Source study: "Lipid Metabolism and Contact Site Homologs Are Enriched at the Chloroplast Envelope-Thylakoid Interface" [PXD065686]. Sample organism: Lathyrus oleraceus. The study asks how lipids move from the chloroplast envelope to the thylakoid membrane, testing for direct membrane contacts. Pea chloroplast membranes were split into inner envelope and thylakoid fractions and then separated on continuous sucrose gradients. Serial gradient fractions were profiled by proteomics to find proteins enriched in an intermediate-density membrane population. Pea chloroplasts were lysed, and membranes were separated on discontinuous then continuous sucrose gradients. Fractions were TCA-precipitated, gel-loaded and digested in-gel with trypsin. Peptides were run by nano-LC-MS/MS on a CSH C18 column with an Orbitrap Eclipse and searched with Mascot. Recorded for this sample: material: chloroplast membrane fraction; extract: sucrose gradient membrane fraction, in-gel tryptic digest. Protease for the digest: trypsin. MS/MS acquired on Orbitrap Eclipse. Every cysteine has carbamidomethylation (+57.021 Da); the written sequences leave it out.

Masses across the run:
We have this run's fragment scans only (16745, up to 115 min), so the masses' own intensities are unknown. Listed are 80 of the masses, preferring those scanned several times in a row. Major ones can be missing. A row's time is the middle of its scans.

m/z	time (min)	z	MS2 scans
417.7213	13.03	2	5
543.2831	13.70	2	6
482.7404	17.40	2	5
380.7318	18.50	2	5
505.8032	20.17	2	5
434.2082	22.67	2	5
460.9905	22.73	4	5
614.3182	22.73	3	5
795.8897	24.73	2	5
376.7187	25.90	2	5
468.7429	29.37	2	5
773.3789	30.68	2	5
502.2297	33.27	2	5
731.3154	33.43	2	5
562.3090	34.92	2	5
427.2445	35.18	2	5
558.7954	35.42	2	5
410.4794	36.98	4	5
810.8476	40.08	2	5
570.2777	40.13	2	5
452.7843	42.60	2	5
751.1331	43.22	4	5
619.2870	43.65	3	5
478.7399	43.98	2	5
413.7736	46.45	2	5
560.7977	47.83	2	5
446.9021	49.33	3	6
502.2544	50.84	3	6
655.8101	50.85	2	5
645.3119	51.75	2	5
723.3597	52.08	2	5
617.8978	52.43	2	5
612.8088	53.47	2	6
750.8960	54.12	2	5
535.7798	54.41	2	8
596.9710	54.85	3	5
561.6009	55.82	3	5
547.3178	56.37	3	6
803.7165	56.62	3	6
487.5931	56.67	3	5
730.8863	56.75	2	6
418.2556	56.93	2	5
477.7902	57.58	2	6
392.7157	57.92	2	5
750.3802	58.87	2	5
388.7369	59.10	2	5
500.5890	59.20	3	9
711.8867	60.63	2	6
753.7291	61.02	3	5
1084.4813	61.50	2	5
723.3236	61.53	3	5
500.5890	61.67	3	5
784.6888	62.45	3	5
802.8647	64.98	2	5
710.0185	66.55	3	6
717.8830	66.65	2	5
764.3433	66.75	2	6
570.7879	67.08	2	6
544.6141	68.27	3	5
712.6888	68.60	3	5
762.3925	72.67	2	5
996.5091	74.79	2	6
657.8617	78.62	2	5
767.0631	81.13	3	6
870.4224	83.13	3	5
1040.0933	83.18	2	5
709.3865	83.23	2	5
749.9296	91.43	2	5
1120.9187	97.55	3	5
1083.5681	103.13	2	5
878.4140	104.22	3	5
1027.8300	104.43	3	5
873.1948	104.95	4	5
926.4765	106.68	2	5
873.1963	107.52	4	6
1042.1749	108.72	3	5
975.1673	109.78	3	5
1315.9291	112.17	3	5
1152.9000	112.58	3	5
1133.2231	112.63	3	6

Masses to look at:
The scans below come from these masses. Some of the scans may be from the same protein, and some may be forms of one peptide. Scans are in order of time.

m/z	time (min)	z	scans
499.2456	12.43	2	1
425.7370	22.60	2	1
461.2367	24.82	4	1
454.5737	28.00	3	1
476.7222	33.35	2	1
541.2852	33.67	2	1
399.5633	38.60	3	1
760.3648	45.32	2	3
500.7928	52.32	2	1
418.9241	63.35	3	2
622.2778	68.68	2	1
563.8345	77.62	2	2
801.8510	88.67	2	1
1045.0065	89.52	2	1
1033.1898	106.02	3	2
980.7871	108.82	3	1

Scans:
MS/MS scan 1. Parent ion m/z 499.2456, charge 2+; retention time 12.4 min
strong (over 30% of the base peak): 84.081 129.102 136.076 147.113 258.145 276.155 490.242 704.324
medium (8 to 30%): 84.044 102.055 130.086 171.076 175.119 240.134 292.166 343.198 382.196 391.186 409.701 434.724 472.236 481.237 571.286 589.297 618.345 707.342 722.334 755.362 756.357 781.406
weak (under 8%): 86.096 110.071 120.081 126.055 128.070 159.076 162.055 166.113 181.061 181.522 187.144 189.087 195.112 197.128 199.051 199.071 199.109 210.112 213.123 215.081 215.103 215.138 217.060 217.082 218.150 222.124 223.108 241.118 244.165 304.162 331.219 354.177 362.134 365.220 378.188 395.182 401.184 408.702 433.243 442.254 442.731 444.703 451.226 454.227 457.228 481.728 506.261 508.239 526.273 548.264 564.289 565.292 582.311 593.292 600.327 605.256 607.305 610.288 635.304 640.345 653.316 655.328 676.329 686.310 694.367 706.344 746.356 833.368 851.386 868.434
Candidate: ESYKVDEK
Match confidence: 99%
Ion assignments: E-H2O immonium = 84.044, K-NH3 immonium = 84.081, a1 = 102.055, y1-H2O = 129.102, y1-NH3 = 130.086, Y immonium = 136.076, y1 = 147.113, a2 = 189.087, b2-H2O = 199.071, int. VD = 215.103, b2 = 217.082, y2-H2O = 258.145, y2 = 276.155, int. YK = 292.166, b5^2 = 304.162, int. KVD = 343.198, b3-H2O = 362.134, y3 = 391.186, y7^2 = 434.724, y4-H2O = 472.236, int. YKVD = 506.261, b4 = 508.239, b5-H2O = 589.297, y5-H2O = 600.327, b5 = 607.305, y5 = 618.345, b6-H2O = 704.324, b6 = 722.334, y6 = 781.406, b7-H2O = 833.368, b7 = 851.386, y7 = 868.434

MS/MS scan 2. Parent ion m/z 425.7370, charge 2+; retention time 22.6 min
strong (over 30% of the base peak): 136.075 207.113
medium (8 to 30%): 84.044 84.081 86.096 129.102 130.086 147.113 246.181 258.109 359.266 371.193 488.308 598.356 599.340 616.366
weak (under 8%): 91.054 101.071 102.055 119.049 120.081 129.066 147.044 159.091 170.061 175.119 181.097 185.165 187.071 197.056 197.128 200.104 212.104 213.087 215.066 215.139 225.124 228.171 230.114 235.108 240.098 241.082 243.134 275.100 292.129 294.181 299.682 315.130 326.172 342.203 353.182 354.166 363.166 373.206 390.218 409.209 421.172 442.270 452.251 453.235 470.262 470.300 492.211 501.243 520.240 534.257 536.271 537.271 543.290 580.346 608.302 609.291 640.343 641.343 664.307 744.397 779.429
Candidate: AYQELVK
Match confidence: 99%
Ion assignments: E-H2O immonium = 84.044, K-NH3 immonium = 84.081, L/I immonium = 86.096, Q immonium = 101.071, E immonium = 102.055, y1-H2O = 129.102, y1-NH3 = 130.086, Y immonium = 136.075, y1 = 147.113, a2 = 207.113, int. EL-CO = 215.139, int. EL-H2O = 225.124, y2-H2O = 228.171, int. QE-CO = 230.114, b2 = 235.108, int. QE-H2O = 240.098, int. EL = 243.134, y2 = 246.181, int. QE = 258.109, int. YQ = 292.129, y5-H2O^2 = 299.682, int. ELV = 342.203, int. QEL-H2O = 353.182, y3 = 359.266, b3 = 363.166, int. QEL = 371.193, y6^2 = 390.218, int. YQE = 421.172, int. QELV = 470.262, y4-H2O = 470.300, y4 = 488.308, b4 = 492.211, int. YQEL = 534.257, y5-H2O = 598.356, y5-NH3 = 599.340, y5 = 616.366, y6 = 779.429

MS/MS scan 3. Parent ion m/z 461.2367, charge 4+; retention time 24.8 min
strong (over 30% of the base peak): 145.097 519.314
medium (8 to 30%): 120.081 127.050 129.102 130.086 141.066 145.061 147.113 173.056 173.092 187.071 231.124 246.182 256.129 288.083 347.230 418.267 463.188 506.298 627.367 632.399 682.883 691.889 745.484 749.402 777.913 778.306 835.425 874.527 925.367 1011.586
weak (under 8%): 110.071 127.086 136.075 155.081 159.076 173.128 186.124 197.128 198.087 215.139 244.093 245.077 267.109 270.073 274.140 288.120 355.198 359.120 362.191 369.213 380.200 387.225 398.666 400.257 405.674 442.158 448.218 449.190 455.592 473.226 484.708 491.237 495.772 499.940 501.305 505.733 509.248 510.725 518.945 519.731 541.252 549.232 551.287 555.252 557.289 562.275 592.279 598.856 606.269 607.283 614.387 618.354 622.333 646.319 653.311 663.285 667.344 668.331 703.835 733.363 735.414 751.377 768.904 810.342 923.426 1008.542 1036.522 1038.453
Candidate: unidentified
Part of the spectrum fits: TADGDEGGKHQLITATVK, charge 4, m/z 460.99; its peaks: y1 = 147.113, b2 = 173.092, y2 = 246.182, b3 = 288.120, y3 = 347.230, y4 = 418.267, y5 = 519.314, y6 = 632.399, y7 = 745.484

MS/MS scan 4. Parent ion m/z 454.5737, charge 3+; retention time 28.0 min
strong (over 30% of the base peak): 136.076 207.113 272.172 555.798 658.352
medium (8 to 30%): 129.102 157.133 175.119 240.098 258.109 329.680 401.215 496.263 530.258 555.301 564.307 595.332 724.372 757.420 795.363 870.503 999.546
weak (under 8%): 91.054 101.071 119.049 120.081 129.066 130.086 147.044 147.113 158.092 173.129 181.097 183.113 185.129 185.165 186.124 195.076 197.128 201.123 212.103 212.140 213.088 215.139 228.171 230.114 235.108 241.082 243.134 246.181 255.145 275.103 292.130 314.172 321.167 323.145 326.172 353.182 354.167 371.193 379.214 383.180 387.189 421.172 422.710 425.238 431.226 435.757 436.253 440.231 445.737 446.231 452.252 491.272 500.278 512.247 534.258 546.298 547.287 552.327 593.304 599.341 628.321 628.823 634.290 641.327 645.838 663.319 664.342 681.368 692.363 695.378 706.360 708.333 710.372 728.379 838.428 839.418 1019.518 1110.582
Against scan 2, this peptide measures about 511.24 Da heavier. Shared peaks include scan 2's b2. Moved by the same mass, divided by the ion's charge: that scan's y1 to 658.352 (y5 here), y2 to 757.420 (y6 here), y3 to 870.503 (y7 here), y4 to 999.546 (y8 here), y6^2 to 645.838 (y10^2 here).
Candidate: AYQELVKEEPR
Match confidence: 99%
Ion assignments: Q immonium = 101.071, Y immonium = 136.076, y1-NH3 = 158.092, y1 = 175.119, a2 = 207.113, int. EL-CO = 215.139, int. VK = 228.171, int. QE-CO = 230.114, b2 = 235.108, int. QE-H2O = 240.098, int. EL = 243.134, y2-NH3 = 255.145, int. QE = 258.109, y2 = 272.172, int. YQ = 292.130, y5-NH3^2 = 321.167, y5^2 = 329.680, int. QEL-H2O = 353.182, int. QEL = 371.193, y6^2 = 379.214, int. KEE = 387.189, y3 = 401.215, int. YQE = 421.172, y7^2 = 435.757, y8-H2O^2 = 491.272, y8^2 = 500.278, y4-H2O = 512.247, y4 = 530.258, int. YQEL = 534.258, y9-H2O^2 = 555.301, y9-NH3^2 = 555.798, y9^2 = 564.307, y5-NH3 = 641.327, y10^2 = 645.838, y5 = 658.352, y6 = 757.420, y7 = 870.503, y8 = 999.546, y9-NH3 = 1110.582

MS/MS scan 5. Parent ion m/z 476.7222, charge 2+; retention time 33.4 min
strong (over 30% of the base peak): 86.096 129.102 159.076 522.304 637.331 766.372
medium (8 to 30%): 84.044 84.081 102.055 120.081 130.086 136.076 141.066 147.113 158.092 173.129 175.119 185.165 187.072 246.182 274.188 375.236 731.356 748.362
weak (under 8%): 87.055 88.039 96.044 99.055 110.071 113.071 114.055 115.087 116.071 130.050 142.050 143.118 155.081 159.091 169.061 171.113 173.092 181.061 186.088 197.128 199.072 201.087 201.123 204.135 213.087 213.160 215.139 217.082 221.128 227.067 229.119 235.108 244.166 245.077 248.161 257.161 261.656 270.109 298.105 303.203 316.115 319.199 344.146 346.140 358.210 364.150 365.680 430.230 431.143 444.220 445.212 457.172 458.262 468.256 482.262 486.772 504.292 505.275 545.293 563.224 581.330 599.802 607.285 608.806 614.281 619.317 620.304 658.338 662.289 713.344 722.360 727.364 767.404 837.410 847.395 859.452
Candidate: DAEDFTVR
Match confidence: 99%
Ion assignments: E-H2O immonium = 84.044, a1 = 88.039, E immonium = 102.055, F immonium = 120.081, y1-NH3 = 158.092, a2 = 159.076, b2-H2O = 169.061, int. AE-CO = 173.092, int. TV-CO = 173.129, y1 = 175.119, b2 = 187.072, int. AE = 201.087, int. TV = 201.123, int. ED-CO = 217.082, int. ED-H2O = 227.067, int. ED = 245.077, y2-NH3 = 257.161, y4^2 = 261.656, y2 = 274.188, b3-H2O = 298.105, b3 = 316.115, int. DFT-H2O = 346.140, y3-NH3 = 358.210, int. DFT = 364.150, y3 = 375.236, b4 = 431.143, y4-H2O = 504.292, y4-NH3 = 505.275, y4 = 522.304, y5-H2O = 619.317, y5-NH3 = 620.304, y5 = 637.331, y6-H2O = 748.362, y6 = 766.372, y7 = 837.410
Looks chimeric with: LVEDIKGESPDVK, charge 3, m/z 476.92; its peaks: y1 = 147.113, b2 = 213.160, y2 = 246.182, y4 = 458.262, y5 = 545.293, y7 = 731.356, y8 = 859.452

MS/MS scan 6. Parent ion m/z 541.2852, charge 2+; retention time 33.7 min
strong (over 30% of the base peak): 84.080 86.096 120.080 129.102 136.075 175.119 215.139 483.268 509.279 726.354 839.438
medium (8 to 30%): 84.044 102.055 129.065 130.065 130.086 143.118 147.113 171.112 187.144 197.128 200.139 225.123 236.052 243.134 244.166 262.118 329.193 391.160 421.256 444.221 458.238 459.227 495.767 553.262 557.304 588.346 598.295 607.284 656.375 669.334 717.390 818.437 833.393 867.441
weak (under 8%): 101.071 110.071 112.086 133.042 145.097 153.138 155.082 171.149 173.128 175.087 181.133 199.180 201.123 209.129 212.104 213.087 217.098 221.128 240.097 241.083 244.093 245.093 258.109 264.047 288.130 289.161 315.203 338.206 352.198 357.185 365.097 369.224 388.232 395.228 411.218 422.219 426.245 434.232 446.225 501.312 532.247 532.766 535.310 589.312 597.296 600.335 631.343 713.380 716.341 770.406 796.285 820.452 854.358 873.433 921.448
Candidate: ELIGADGGPPR
Match confidence: 99%
Ion assignments: E-H2O immonium = 84.044, L/I immonium = 86.096, a1 = 102.055, R-NH3 immonium = 112.086, y1 = 175.119, int. GGP = 212.104, a2 = 215.139, b2-H2O = 225.123, b2 = 243.134, int. GAD = 244.093, b3-H2O = 338.206, y3-NH3 = 352.198, y3 = 369.224, b4-H2O = 395.228, y9-H2O^2 = 411.218, y4 = 426.245, y5 = 483.268, y6 = 598.295, y7 = 669.334, y8 = 726.354, y9 = 839.438

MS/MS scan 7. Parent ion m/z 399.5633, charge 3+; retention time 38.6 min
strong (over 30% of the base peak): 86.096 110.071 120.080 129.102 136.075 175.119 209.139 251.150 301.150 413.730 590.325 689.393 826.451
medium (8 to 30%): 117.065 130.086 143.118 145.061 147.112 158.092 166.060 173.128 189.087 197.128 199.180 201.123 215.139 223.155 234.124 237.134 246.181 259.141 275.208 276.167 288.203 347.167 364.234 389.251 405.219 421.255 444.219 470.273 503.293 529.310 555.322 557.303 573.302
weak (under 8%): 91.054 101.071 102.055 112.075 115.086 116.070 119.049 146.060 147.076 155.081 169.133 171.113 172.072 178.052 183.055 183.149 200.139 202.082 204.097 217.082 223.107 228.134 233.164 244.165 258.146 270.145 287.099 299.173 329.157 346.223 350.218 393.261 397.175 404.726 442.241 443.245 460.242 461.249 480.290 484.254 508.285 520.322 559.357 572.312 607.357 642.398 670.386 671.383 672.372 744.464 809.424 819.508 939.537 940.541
Candidate: SGLLHVSNITR
Match confidence: 99%
Ion assignments: L/I immonium = 86.096, H immonium = 110.071, a2 = 117.065, int. GL-CO = 143.118, b2 = 145.061, y1-NH3 = 158.092, int. GL = 171.113, y1 = 175.119, int. IT-H2O = 197.128, int. NI-CO = 200.139, int. SN = 202.082, int. HV-CO = 209.139, int. IT = 215.139, int. LH-CO = 223.155, int. NI = 228.134, int. HV = 237.134, int. LH = 251.150, b3 = 258.146, y2-NH3 = 259.141, y2 = 276.167, int. VSN = 301.150, int. LHV = 350.218, int. LLH = 364.234, y3 = 389.251, y7-NH3^2 = 405.219, y7^2 = 413.730, int. GLLH = 421.255, y8^2 = 470.273, a5 = 480.290, y4 = 503.293, b5 = 508.285, y10^2 = 555.322, y5-H2O = 572.312, y5-NH3 = 573.302, y5 = 590.325, b6 = 607.357, y6-H2O = 671.383, y6-NH3 = 672.372, y6 = 689.393, y7-NH3 = 809.424, y7 = 826.451, y8 = 939.537, y8 isotope = 940.541

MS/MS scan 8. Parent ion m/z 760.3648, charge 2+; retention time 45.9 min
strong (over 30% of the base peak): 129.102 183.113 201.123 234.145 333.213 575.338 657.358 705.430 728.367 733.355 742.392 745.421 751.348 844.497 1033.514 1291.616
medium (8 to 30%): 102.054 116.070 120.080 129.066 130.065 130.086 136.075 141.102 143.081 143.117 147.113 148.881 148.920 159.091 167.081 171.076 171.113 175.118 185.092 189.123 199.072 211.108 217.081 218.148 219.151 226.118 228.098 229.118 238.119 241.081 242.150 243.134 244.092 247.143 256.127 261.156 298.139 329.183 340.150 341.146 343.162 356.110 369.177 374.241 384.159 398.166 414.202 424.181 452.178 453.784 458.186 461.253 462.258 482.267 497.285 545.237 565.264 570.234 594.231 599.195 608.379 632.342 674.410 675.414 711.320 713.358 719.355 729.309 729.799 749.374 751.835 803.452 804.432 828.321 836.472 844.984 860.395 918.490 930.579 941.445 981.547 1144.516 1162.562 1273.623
Candidate: EVEEDN(deam)EVLEVSK
Match confidence: 50%
Lower-ranked matches: EVEEDNEVLEVSK via the M+1 peak 40%
A deamidated peptide is hard to tell from a heavier isotope of the unmodified one.
Ion assignments under the best match: a1 = 102.054, y1-H2O = 129.102, y1-NH3 = 130.086, y1 = 147.113, a2 = 201.123, b2-H2O = 211.108, b2 = 229.118, y2 = 234.145, y3 = 333.213, b3-H2O = 340.150, y4 = 462.258, y5 = 575.338, y6 = 674.410, p-H2O^2 = 751.348, p-NH3^2 = 751.835, y7 = 803.452, y8 = 918.490, y9 = 1033.514, y10-H2O = 1144.516, y10 = 1162.562, y11 = 1291.616

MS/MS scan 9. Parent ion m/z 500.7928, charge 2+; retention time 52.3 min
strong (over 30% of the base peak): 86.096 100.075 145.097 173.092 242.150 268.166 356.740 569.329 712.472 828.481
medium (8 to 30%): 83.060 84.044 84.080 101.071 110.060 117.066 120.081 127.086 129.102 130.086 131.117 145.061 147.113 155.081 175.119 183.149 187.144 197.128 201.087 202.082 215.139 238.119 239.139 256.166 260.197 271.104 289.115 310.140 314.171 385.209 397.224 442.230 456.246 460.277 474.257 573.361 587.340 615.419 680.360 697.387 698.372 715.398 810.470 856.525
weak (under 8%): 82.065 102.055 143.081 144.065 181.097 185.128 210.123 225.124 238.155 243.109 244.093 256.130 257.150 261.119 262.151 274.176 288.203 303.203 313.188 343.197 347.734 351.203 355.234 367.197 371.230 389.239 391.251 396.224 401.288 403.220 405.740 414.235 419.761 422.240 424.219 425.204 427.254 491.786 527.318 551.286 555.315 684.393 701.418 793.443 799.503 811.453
Candidate: SGGSPITLIR
Match confidence: 99%
Ion assignments: L/I immonium = 86.096, a2 = 117.066, b2 = 145.061, y1 = 175.119, b3 = 202.082, a4 = 261.119, b4-H2O = 271.104, y2 = 288.203, b4 = 289.115, y6-H2O^2 = 347.734, y6^2 = 356.740, y7-H2O^2 = 391.251, y3 = 401.288, y8-H2O^2 = 419.761, p-H2O^2 = 491.786, y5 = 615.419, y6 = 712.472, y7 = 799.503, y8 = 856.525

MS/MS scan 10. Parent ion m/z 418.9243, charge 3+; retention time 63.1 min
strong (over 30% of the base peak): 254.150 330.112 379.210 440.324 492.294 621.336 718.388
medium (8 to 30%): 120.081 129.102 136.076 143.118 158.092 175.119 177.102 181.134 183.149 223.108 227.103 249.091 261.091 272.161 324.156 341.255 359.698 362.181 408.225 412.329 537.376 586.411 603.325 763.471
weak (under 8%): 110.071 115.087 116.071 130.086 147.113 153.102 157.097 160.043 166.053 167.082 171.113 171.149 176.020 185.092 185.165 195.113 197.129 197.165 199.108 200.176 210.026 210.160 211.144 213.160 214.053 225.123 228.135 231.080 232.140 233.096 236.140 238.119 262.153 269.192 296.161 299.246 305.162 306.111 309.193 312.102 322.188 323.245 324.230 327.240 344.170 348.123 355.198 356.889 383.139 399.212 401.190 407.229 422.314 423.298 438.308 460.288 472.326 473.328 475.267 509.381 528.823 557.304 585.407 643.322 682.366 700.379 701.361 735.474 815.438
Candidate: KVIVPPELGFR
Match confidence: 99%
Ion assignments: F immonium = 120.081, int. LG-CO = 143.118, y1-NH3 = 158.092, int. LG = 171.113, y1 = 175.119, int. VI-CO = 185.165, int. PP = 195.113, int. VP = 197.129, int. PE-CO = 199.108, a2 = 200.176, b2-H2O = 210.160, b2-NH3 = 211.144, int. VI = 213.160, int. PE = 227.103, b5^2 = 269.192, y2-NH3 = 305.162, y2 = 322.188, b3-H2O = 323.245, int. PPE = 324.156, b3-NH3 = 324.230, b3 = 341.255, y6^2 = 359.698, y3-NH3 = 362.181, y3 = 379.210, y7^2 = 408.225, a4 = 412.329, b4-H2O = 422.314, b4-NH3 = 423.298, b4 = 440.324, y4-NH3 = 475.267, y4 = 492.294, a5 = 509.381, b5 = 537.376, y5-H2O = 603.325, y5 = 621.336, y6-H2O = 700.379, y6-NH3 = 701.361, y6 = 718.388, a7 = 735.474, b7 = 763.471, y7 = 815.438

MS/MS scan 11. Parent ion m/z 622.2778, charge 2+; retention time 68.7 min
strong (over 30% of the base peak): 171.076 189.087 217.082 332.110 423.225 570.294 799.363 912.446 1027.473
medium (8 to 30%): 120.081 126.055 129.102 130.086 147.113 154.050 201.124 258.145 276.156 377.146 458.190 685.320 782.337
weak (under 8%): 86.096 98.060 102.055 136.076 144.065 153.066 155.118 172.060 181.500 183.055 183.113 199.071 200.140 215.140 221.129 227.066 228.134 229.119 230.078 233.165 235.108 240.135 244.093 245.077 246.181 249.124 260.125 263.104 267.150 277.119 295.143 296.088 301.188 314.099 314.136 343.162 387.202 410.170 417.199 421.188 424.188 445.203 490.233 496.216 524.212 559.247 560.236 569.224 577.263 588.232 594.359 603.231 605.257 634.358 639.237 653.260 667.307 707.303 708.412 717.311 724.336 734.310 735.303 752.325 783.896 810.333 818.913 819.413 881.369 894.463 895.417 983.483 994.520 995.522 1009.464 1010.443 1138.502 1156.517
Candidate: SEDLNDFFEK
Match confidence: 99%
Ion assignments: L/I immonium = 86.096, E immonium = 102.055, F immonium = 120.081, y1-H2O = 129.102, y1-NH3 = 130.086, y1 = 147.113, a2 = 189.087, b2-H2O = 199.071, int. LN-CO = 200.140, int. DL-CO = 201.124, b2 = 217.082, int. ED-H2O = 227.066, int. LN = 228.134, int. DL = 229.119, int. ND = 230.078, int. DF-CO = 235.108, int. ED = 245.077, int. FE-CO = 249.124, y2-H2O = 258.145, int. DF = 263.104, int. FF-CO = 267.150, y2 = 276.156, int. FE = 277.119, int. FF = 295.143, b3-H2O = 314.099, b3 = 332.110, y5^2 = 343.162, int. NDF = 377.146, int. DFF = 410.170, y3 = 423.225, int. FFE = 424.188, int. DLND = 458.190, int. LNDF = 490.233, int. NDFF = 524.212, y4 = 570.294, y5-H2O = 667.307, y5 = 685.320, y6-NH3 = 782.337, y6 = 799.363, y7-NH3 = 895.417, y7 = 912.446, y8-H2O = 1009.464, y8-NH3 = 1010.443, y8 = 1027.473, y9-H2O = 1138.502, y9 = 1156.517

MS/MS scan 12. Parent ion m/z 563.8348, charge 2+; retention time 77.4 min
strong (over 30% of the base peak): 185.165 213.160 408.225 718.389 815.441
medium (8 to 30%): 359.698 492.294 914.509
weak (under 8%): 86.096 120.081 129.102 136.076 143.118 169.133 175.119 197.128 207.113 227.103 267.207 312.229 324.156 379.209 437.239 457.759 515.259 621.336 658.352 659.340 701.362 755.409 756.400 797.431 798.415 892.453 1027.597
Against scan 10, the neutral mass is about 128.10 Da lighter. The peaks in common include scan 10's y1, y3, y4, y5, y6, y6^2, y7 and y7^2. Moved by the same mass: scan 10's b3 to 213.160 (b2 here), b4 to 312.229 (b3 here).
Candidate: VIVPPELGFR
Match confidence: 99%
Ion assignments: L/I immonium = 86.096, F immonium = 120.081, int. VP-CO = 169.133, y1 = 175.119, a2 = 185.165, int. VP = 197.128, b2 = 213.160, int. PE = 227.103, b3 = 312.229, int. PPE = 324.156, y6^2 = 359.698, y3 = 379.209, y7^2 = 408.225, int. PPEL = 437.239, y8^2 = 457.759, y4 = 492.294, y5 = 621.336, y6-NH3 = 701.362, y6 = 718.389, y7-H2O = 797.431, y7-NH3 = 798.415, y7 = 815.441, y8 = 914.509, y9 = 1027.597

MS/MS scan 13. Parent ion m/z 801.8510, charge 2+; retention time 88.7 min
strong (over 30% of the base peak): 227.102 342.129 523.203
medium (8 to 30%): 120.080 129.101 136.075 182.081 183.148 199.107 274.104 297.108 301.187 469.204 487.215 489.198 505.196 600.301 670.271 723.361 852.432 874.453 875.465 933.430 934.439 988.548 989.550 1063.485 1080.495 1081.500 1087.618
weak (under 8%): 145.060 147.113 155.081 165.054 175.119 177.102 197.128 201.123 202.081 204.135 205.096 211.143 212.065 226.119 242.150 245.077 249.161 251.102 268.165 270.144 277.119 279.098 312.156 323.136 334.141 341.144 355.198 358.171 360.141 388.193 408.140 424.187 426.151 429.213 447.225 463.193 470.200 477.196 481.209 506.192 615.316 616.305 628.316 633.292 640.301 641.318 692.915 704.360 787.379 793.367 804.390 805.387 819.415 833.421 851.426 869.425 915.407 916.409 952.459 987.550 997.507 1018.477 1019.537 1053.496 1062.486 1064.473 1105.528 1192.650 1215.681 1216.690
Candidate: DNKELGFEFPEDY
Match confidence: 99%
Ion assignments: F immonium = 120.080, Y immonium = 136.075, y1 = 182.081, a2 = 202.081, b2-H2O = 212.065, y2-H2O = 279.098, y2 = 297.108, int. GFE = 334.141, b3-NH3 = 341.144, int. PED = 342.129, b3 = 358.171, y3-H2O = 408.140, int. FEF = 424.187, y3 = 426.151, int. ELGF = 447.225, b4-H2O = 469.204, int. GFEF = 481.209, b4 = 487.215, int. FPED = 489.198, y4-H2O = 505.196, y4 = 523.203, b5 = 600.301, y5 = 670.271, b7 = 804.390, b8-NH3 = 916.409, b8 = 933.430, b9-H2O = 1062.486, b9 = 1080.495

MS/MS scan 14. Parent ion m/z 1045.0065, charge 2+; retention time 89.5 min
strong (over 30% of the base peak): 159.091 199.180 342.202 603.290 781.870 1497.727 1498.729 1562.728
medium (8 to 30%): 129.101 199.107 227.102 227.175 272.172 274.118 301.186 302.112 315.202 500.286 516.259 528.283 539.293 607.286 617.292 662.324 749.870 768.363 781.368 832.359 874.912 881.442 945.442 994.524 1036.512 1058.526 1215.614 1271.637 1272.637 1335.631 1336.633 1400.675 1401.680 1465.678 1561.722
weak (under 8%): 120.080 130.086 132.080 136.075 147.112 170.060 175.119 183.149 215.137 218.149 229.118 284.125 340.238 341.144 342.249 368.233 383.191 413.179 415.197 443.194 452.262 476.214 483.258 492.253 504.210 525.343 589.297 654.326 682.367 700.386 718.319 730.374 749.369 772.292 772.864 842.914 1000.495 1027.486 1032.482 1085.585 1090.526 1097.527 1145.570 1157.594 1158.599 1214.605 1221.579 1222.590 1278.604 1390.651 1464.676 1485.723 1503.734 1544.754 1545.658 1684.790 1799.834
Candidate: LIDWPEGGYLINDSPM(ox)PR
Match confidence: 99%
Ion assignments: Y immonium = 136.075, W immonium = 159.091, y1 = 175.119, a2 = 199.180, b2 = 227.175, y2 = 272.172, int. PEG = 284.125, int. PEGG = 341.144, b3 = 342.202, int. WPE = 413.179, int. IDW = 415.197, y4-CH4SO = 452.262, a4 = 500.286, int. PEGGY = 504.210, y4 = 516.259, b4 = 528.283, y5-CH4SO = 539.293, y5 = 603.290, int. PEGGYL = 617.292, y6 = 718.319, y14-CH4SO^2 = 749.369, y7-CH4SO = 768.363, y14^2 = 781.368, y7 = 832.359, y8-CH4SO = 881.442, y8 = 945.442, y9-CH4SO = 994.524, y9 = 1058.526, y10-CH4SO = 1157.594, y10-CH4SO isotope = 1158.599, y11-CH4SO = 1214.605, y10 = 1221.579, y10 isotope = 1222.590, y12-CH4SO = 1271.637, y11 = 1278.604, y12 = 1335.631, y13-CH4SO = 1400.675, y13-CH4SO isotope = 1401.680, y13 = 1464.676, y14-CH4SO = 1497.727, y14 = 1561.722, b16-H2O = 1799.834

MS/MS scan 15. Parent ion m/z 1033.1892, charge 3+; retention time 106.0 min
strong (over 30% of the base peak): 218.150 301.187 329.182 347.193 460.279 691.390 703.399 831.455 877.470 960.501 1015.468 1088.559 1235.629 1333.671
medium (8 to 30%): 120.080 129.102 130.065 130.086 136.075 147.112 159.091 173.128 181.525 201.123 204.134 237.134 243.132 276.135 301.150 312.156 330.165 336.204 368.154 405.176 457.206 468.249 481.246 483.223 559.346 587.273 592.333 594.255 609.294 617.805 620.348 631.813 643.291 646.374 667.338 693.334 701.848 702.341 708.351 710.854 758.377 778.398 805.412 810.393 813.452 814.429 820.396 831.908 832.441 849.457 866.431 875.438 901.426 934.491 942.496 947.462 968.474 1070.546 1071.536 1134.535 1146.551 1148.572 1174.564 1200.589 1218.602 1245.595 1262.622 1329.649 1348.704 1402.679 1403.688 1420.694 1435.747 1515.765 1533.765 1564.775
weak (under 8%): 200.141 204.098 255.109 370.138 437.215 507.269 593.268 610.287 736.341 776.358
Candidate: VHVGNLAWGVDNASLESLFQEQGSVIEAK
Match confidence: 99%
Ion assignments: F immonium = 120.080, y1-H2O = 129.102, y1-NH3 = 130.086, y1 = 147.112, W immonium = 159.091, y2-H2O = 200.141, y2-NH3 = 201.123, y2 = 218.150, b2 = 237.134, int. LE = 243.132, int. FQ = 276.135, y3-H2O = 329.182, y3-NH3 = 330.165, b3 = 336.204, y3 = 347.193, int. FQE = 405.176, y4 = 460.279, b5 = 507.269, y5 = 559.346, b6 = 620.348, b12^2 = 631.813, y6 = 646.374, b13^2 = 667.338, b7 = 691.390, b14-H2O^2 = 701.848, b14-NH3^2 = 702.341, y7 = 703.399, b14^2 = 710.854, b15-H2O^2 = 758.377, y8-H2O = 813.452, y8-NH3 = 814.429, y8 = 831.455, b16^2 = 831.908, b17-H2O^2 = 866.431, b17^2 = 875.438, b8 = 877.470, b9 = 934.491, y9-H2O = 942.496, y9 = 960.501, y10-H2O = 1070.546, y10-NH3 = 1071.536, y10 = 1088.559, b11 = 1148.572, y11-NH3 = 1218.602, y11 = 1235.629, b12-NH3 = 1245.595, b12 = 1262.622, b13 = 1333.671, y12 = 1348.704, b14-H2O = 1402.679, b14-NH3 = 1403.688, b14 = 1420.694, y13 = 1435.747, b15-H2O = 1515.765, b15 = 1533.765, y14 = 1564.775

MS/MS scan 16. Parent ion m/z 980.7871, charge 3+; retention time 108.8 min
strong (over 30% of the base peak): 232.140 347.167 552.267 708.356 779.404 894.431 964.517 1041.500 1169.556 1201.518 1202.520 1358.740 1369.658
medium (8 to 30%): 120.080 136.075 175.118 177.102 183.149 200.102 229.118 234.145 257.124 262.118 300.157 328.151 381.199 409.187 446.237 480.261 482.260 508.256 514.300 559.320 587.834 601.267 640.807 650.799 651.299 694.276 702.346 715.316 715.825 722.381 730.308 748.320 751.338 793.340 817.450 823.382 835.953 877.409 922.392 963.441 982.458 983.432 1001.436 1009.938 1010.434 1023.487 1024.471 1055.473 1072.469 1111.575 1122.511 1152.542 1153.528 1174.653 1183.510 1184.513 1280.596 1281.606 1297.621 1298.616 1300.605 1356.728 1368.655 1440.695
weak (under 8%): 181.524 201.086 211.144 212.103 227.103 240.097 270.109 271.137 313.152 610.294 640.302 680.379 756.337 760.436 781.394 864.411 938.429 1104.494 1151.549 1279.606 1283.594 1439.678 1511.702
Candidate: GFGFVTM(ox)SSAAEVEAAAQQFN(deam)GYLVDGR via the M+1 peak
Match confidence: 90%
Ion assignments: F immonium = 120.080, Y immonium = 136.075, y1 = 175.118, a2 = 177.102, int. AQ = 200.102, int. AE = 201.086, int. EV = 229.118, y2 = 232.140, int. QQ = 257.124, b3 = 262.118, int. AAQ = 271.137, int. AEV = 300.157, y3 = 347.167, y7-H2O^2 = 381.199, b4 = 409.187, y4 = 446.237, a5 = 480.261, b5 = 508.256, y5 = 559.320, y11-H2O^2 = 640.302, y11-NH3^2 = 640.807, y6 = 722.381, b7 = 756.337, y7 = 779.404, y8-NH3 = 877.409, y8 = 894.431, b10-H2O = 983.432, b10 = 1001.436, y9-H2O = 1023.487, y9-NH3 = 1024.471, y9 = 1041.500, b11 = 1072.469, y10-H2O = 1151.549, y10-NH3 = 1152.542, y10 = 1169.556, b12-H2O = 1183.510, b12-H2O isotope = 1184.513, b12 = 1201.518, b12 isotope = 1202.520, y11-H2O = 1279.606, y11-NH3 = 1280.596, y11-NH3 isotope = 1281.606, y11 = 1297.621, y11 isotope = 1298.616, y12 = 1368.655, y12 isotope = 1369.658, y13 = 1439.678

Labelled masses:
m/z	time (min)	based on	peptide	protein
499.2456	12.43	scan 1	ESYKVDEK	Long chain acyl-CoA synthetase 9 (A0A9D5A3T3)
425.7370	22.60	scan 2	AYQELVK	Chloroplast lumen common family protein (A0A9D5B0S9)
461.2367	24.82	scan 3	no label	-
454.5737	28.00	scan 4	AYQELVKEEPR	Chloroplast lumen common family protein (A0A9D5B0S9)
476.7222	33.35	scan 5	DAEDFTVR	S1 motif domain-containing protein (A0A9D4WEK3)
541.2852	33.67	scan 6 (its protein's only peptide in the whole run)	ELIGADGGPPR	AB hydrolase-1 domain-containing protein (A0A9D4XVZ7) (rests on one peptide)
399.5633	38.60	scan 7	SGLLHVSNITR	S1 motif domain-containing protein (A0A9D4WEK3)
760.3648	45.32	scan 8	EVEEDN(deam)EVLEVSK (uncertain)	S1 motif domain-containing protein (A0A9D4WEK3)
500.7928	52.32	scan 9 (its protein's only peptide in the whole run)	SGGSPITLIR	Inactive shikimate kinase like 2 (A0A9D5BBV2) (rests on one peptide)
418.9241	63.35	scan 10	KVIVPPELGFR	peptidylprolyl isomerase (A0A9D4ZTX9)
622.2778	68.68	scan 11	SEDLNDFFEK	CGL160/ATPI domain-containing protein (A0A9D4VS79)
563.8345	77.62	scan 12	VIVPPELGFR	peptidylprolyl isomerase (A0A9D4ZTX9)
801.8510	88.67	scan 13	DNKELGFEFPEDY	CGL160/ATPI domain-containing protein (A0A9D4VS79)
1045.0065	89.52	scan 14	LIDWPEGGYLINDSPM(ox)PR	Long chain acyl-CoA synthetase 9 (A0A9D5A3T3)
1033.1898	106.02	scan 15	VHVGNLAWGVDNASLESLFQEQGSVIEAK	RNA-binding protein cp29b (A0A9D4W3X4)
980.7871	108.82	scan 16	GFGFVTM(ox)SSAAEVEAAAQQFN(deam)GYLVDGR via the M+1 peak	RNA-binding protein cp29b (A0A9D4W3X4)

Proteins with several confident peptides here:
- Scans 1 and 14: 2 peptides of Long chain acyl-CoA synthetase 9 (KIW84_061175, A0A9D5A3T3). These scans cover residues 482-499 and 522-529 of its 694 residues.
- Scans 2 and 4: 2 peptides of Chloroplast lumen common family protein (KIW84_031785, A0A9D5B0S9). These scans cover residues 282-292 of its 357 residues.
- Scans 5, 7 and 8: 3 peptides of S1 motif domain-containing protein (KIW84_065128, A0A9D4WEK3). These scans cover residues 141-153, 242-249 and 418-428 of its 529 residues.
- Scans 10 and 12: 2 peptides of peptidylprolyl isomerase (KIW84_070097, A0A9D4ZTX9). These scans cover residues 214-224 of its 256 residues.
- Scans 11 and 13: 2 peptides of CGL160/ATPI domain-containing protein (KIW84_074385, A0A9D4VS79). These scans cover residues 240-249 and 310-322 of its 322 residues.
- Scans 15 and 16: 2 peptides of RNA-binding protein cp29b (KIW84_061957, A0A9D4W3X4). These scans cover residues 125-152 and 203-231 of its 339 residues.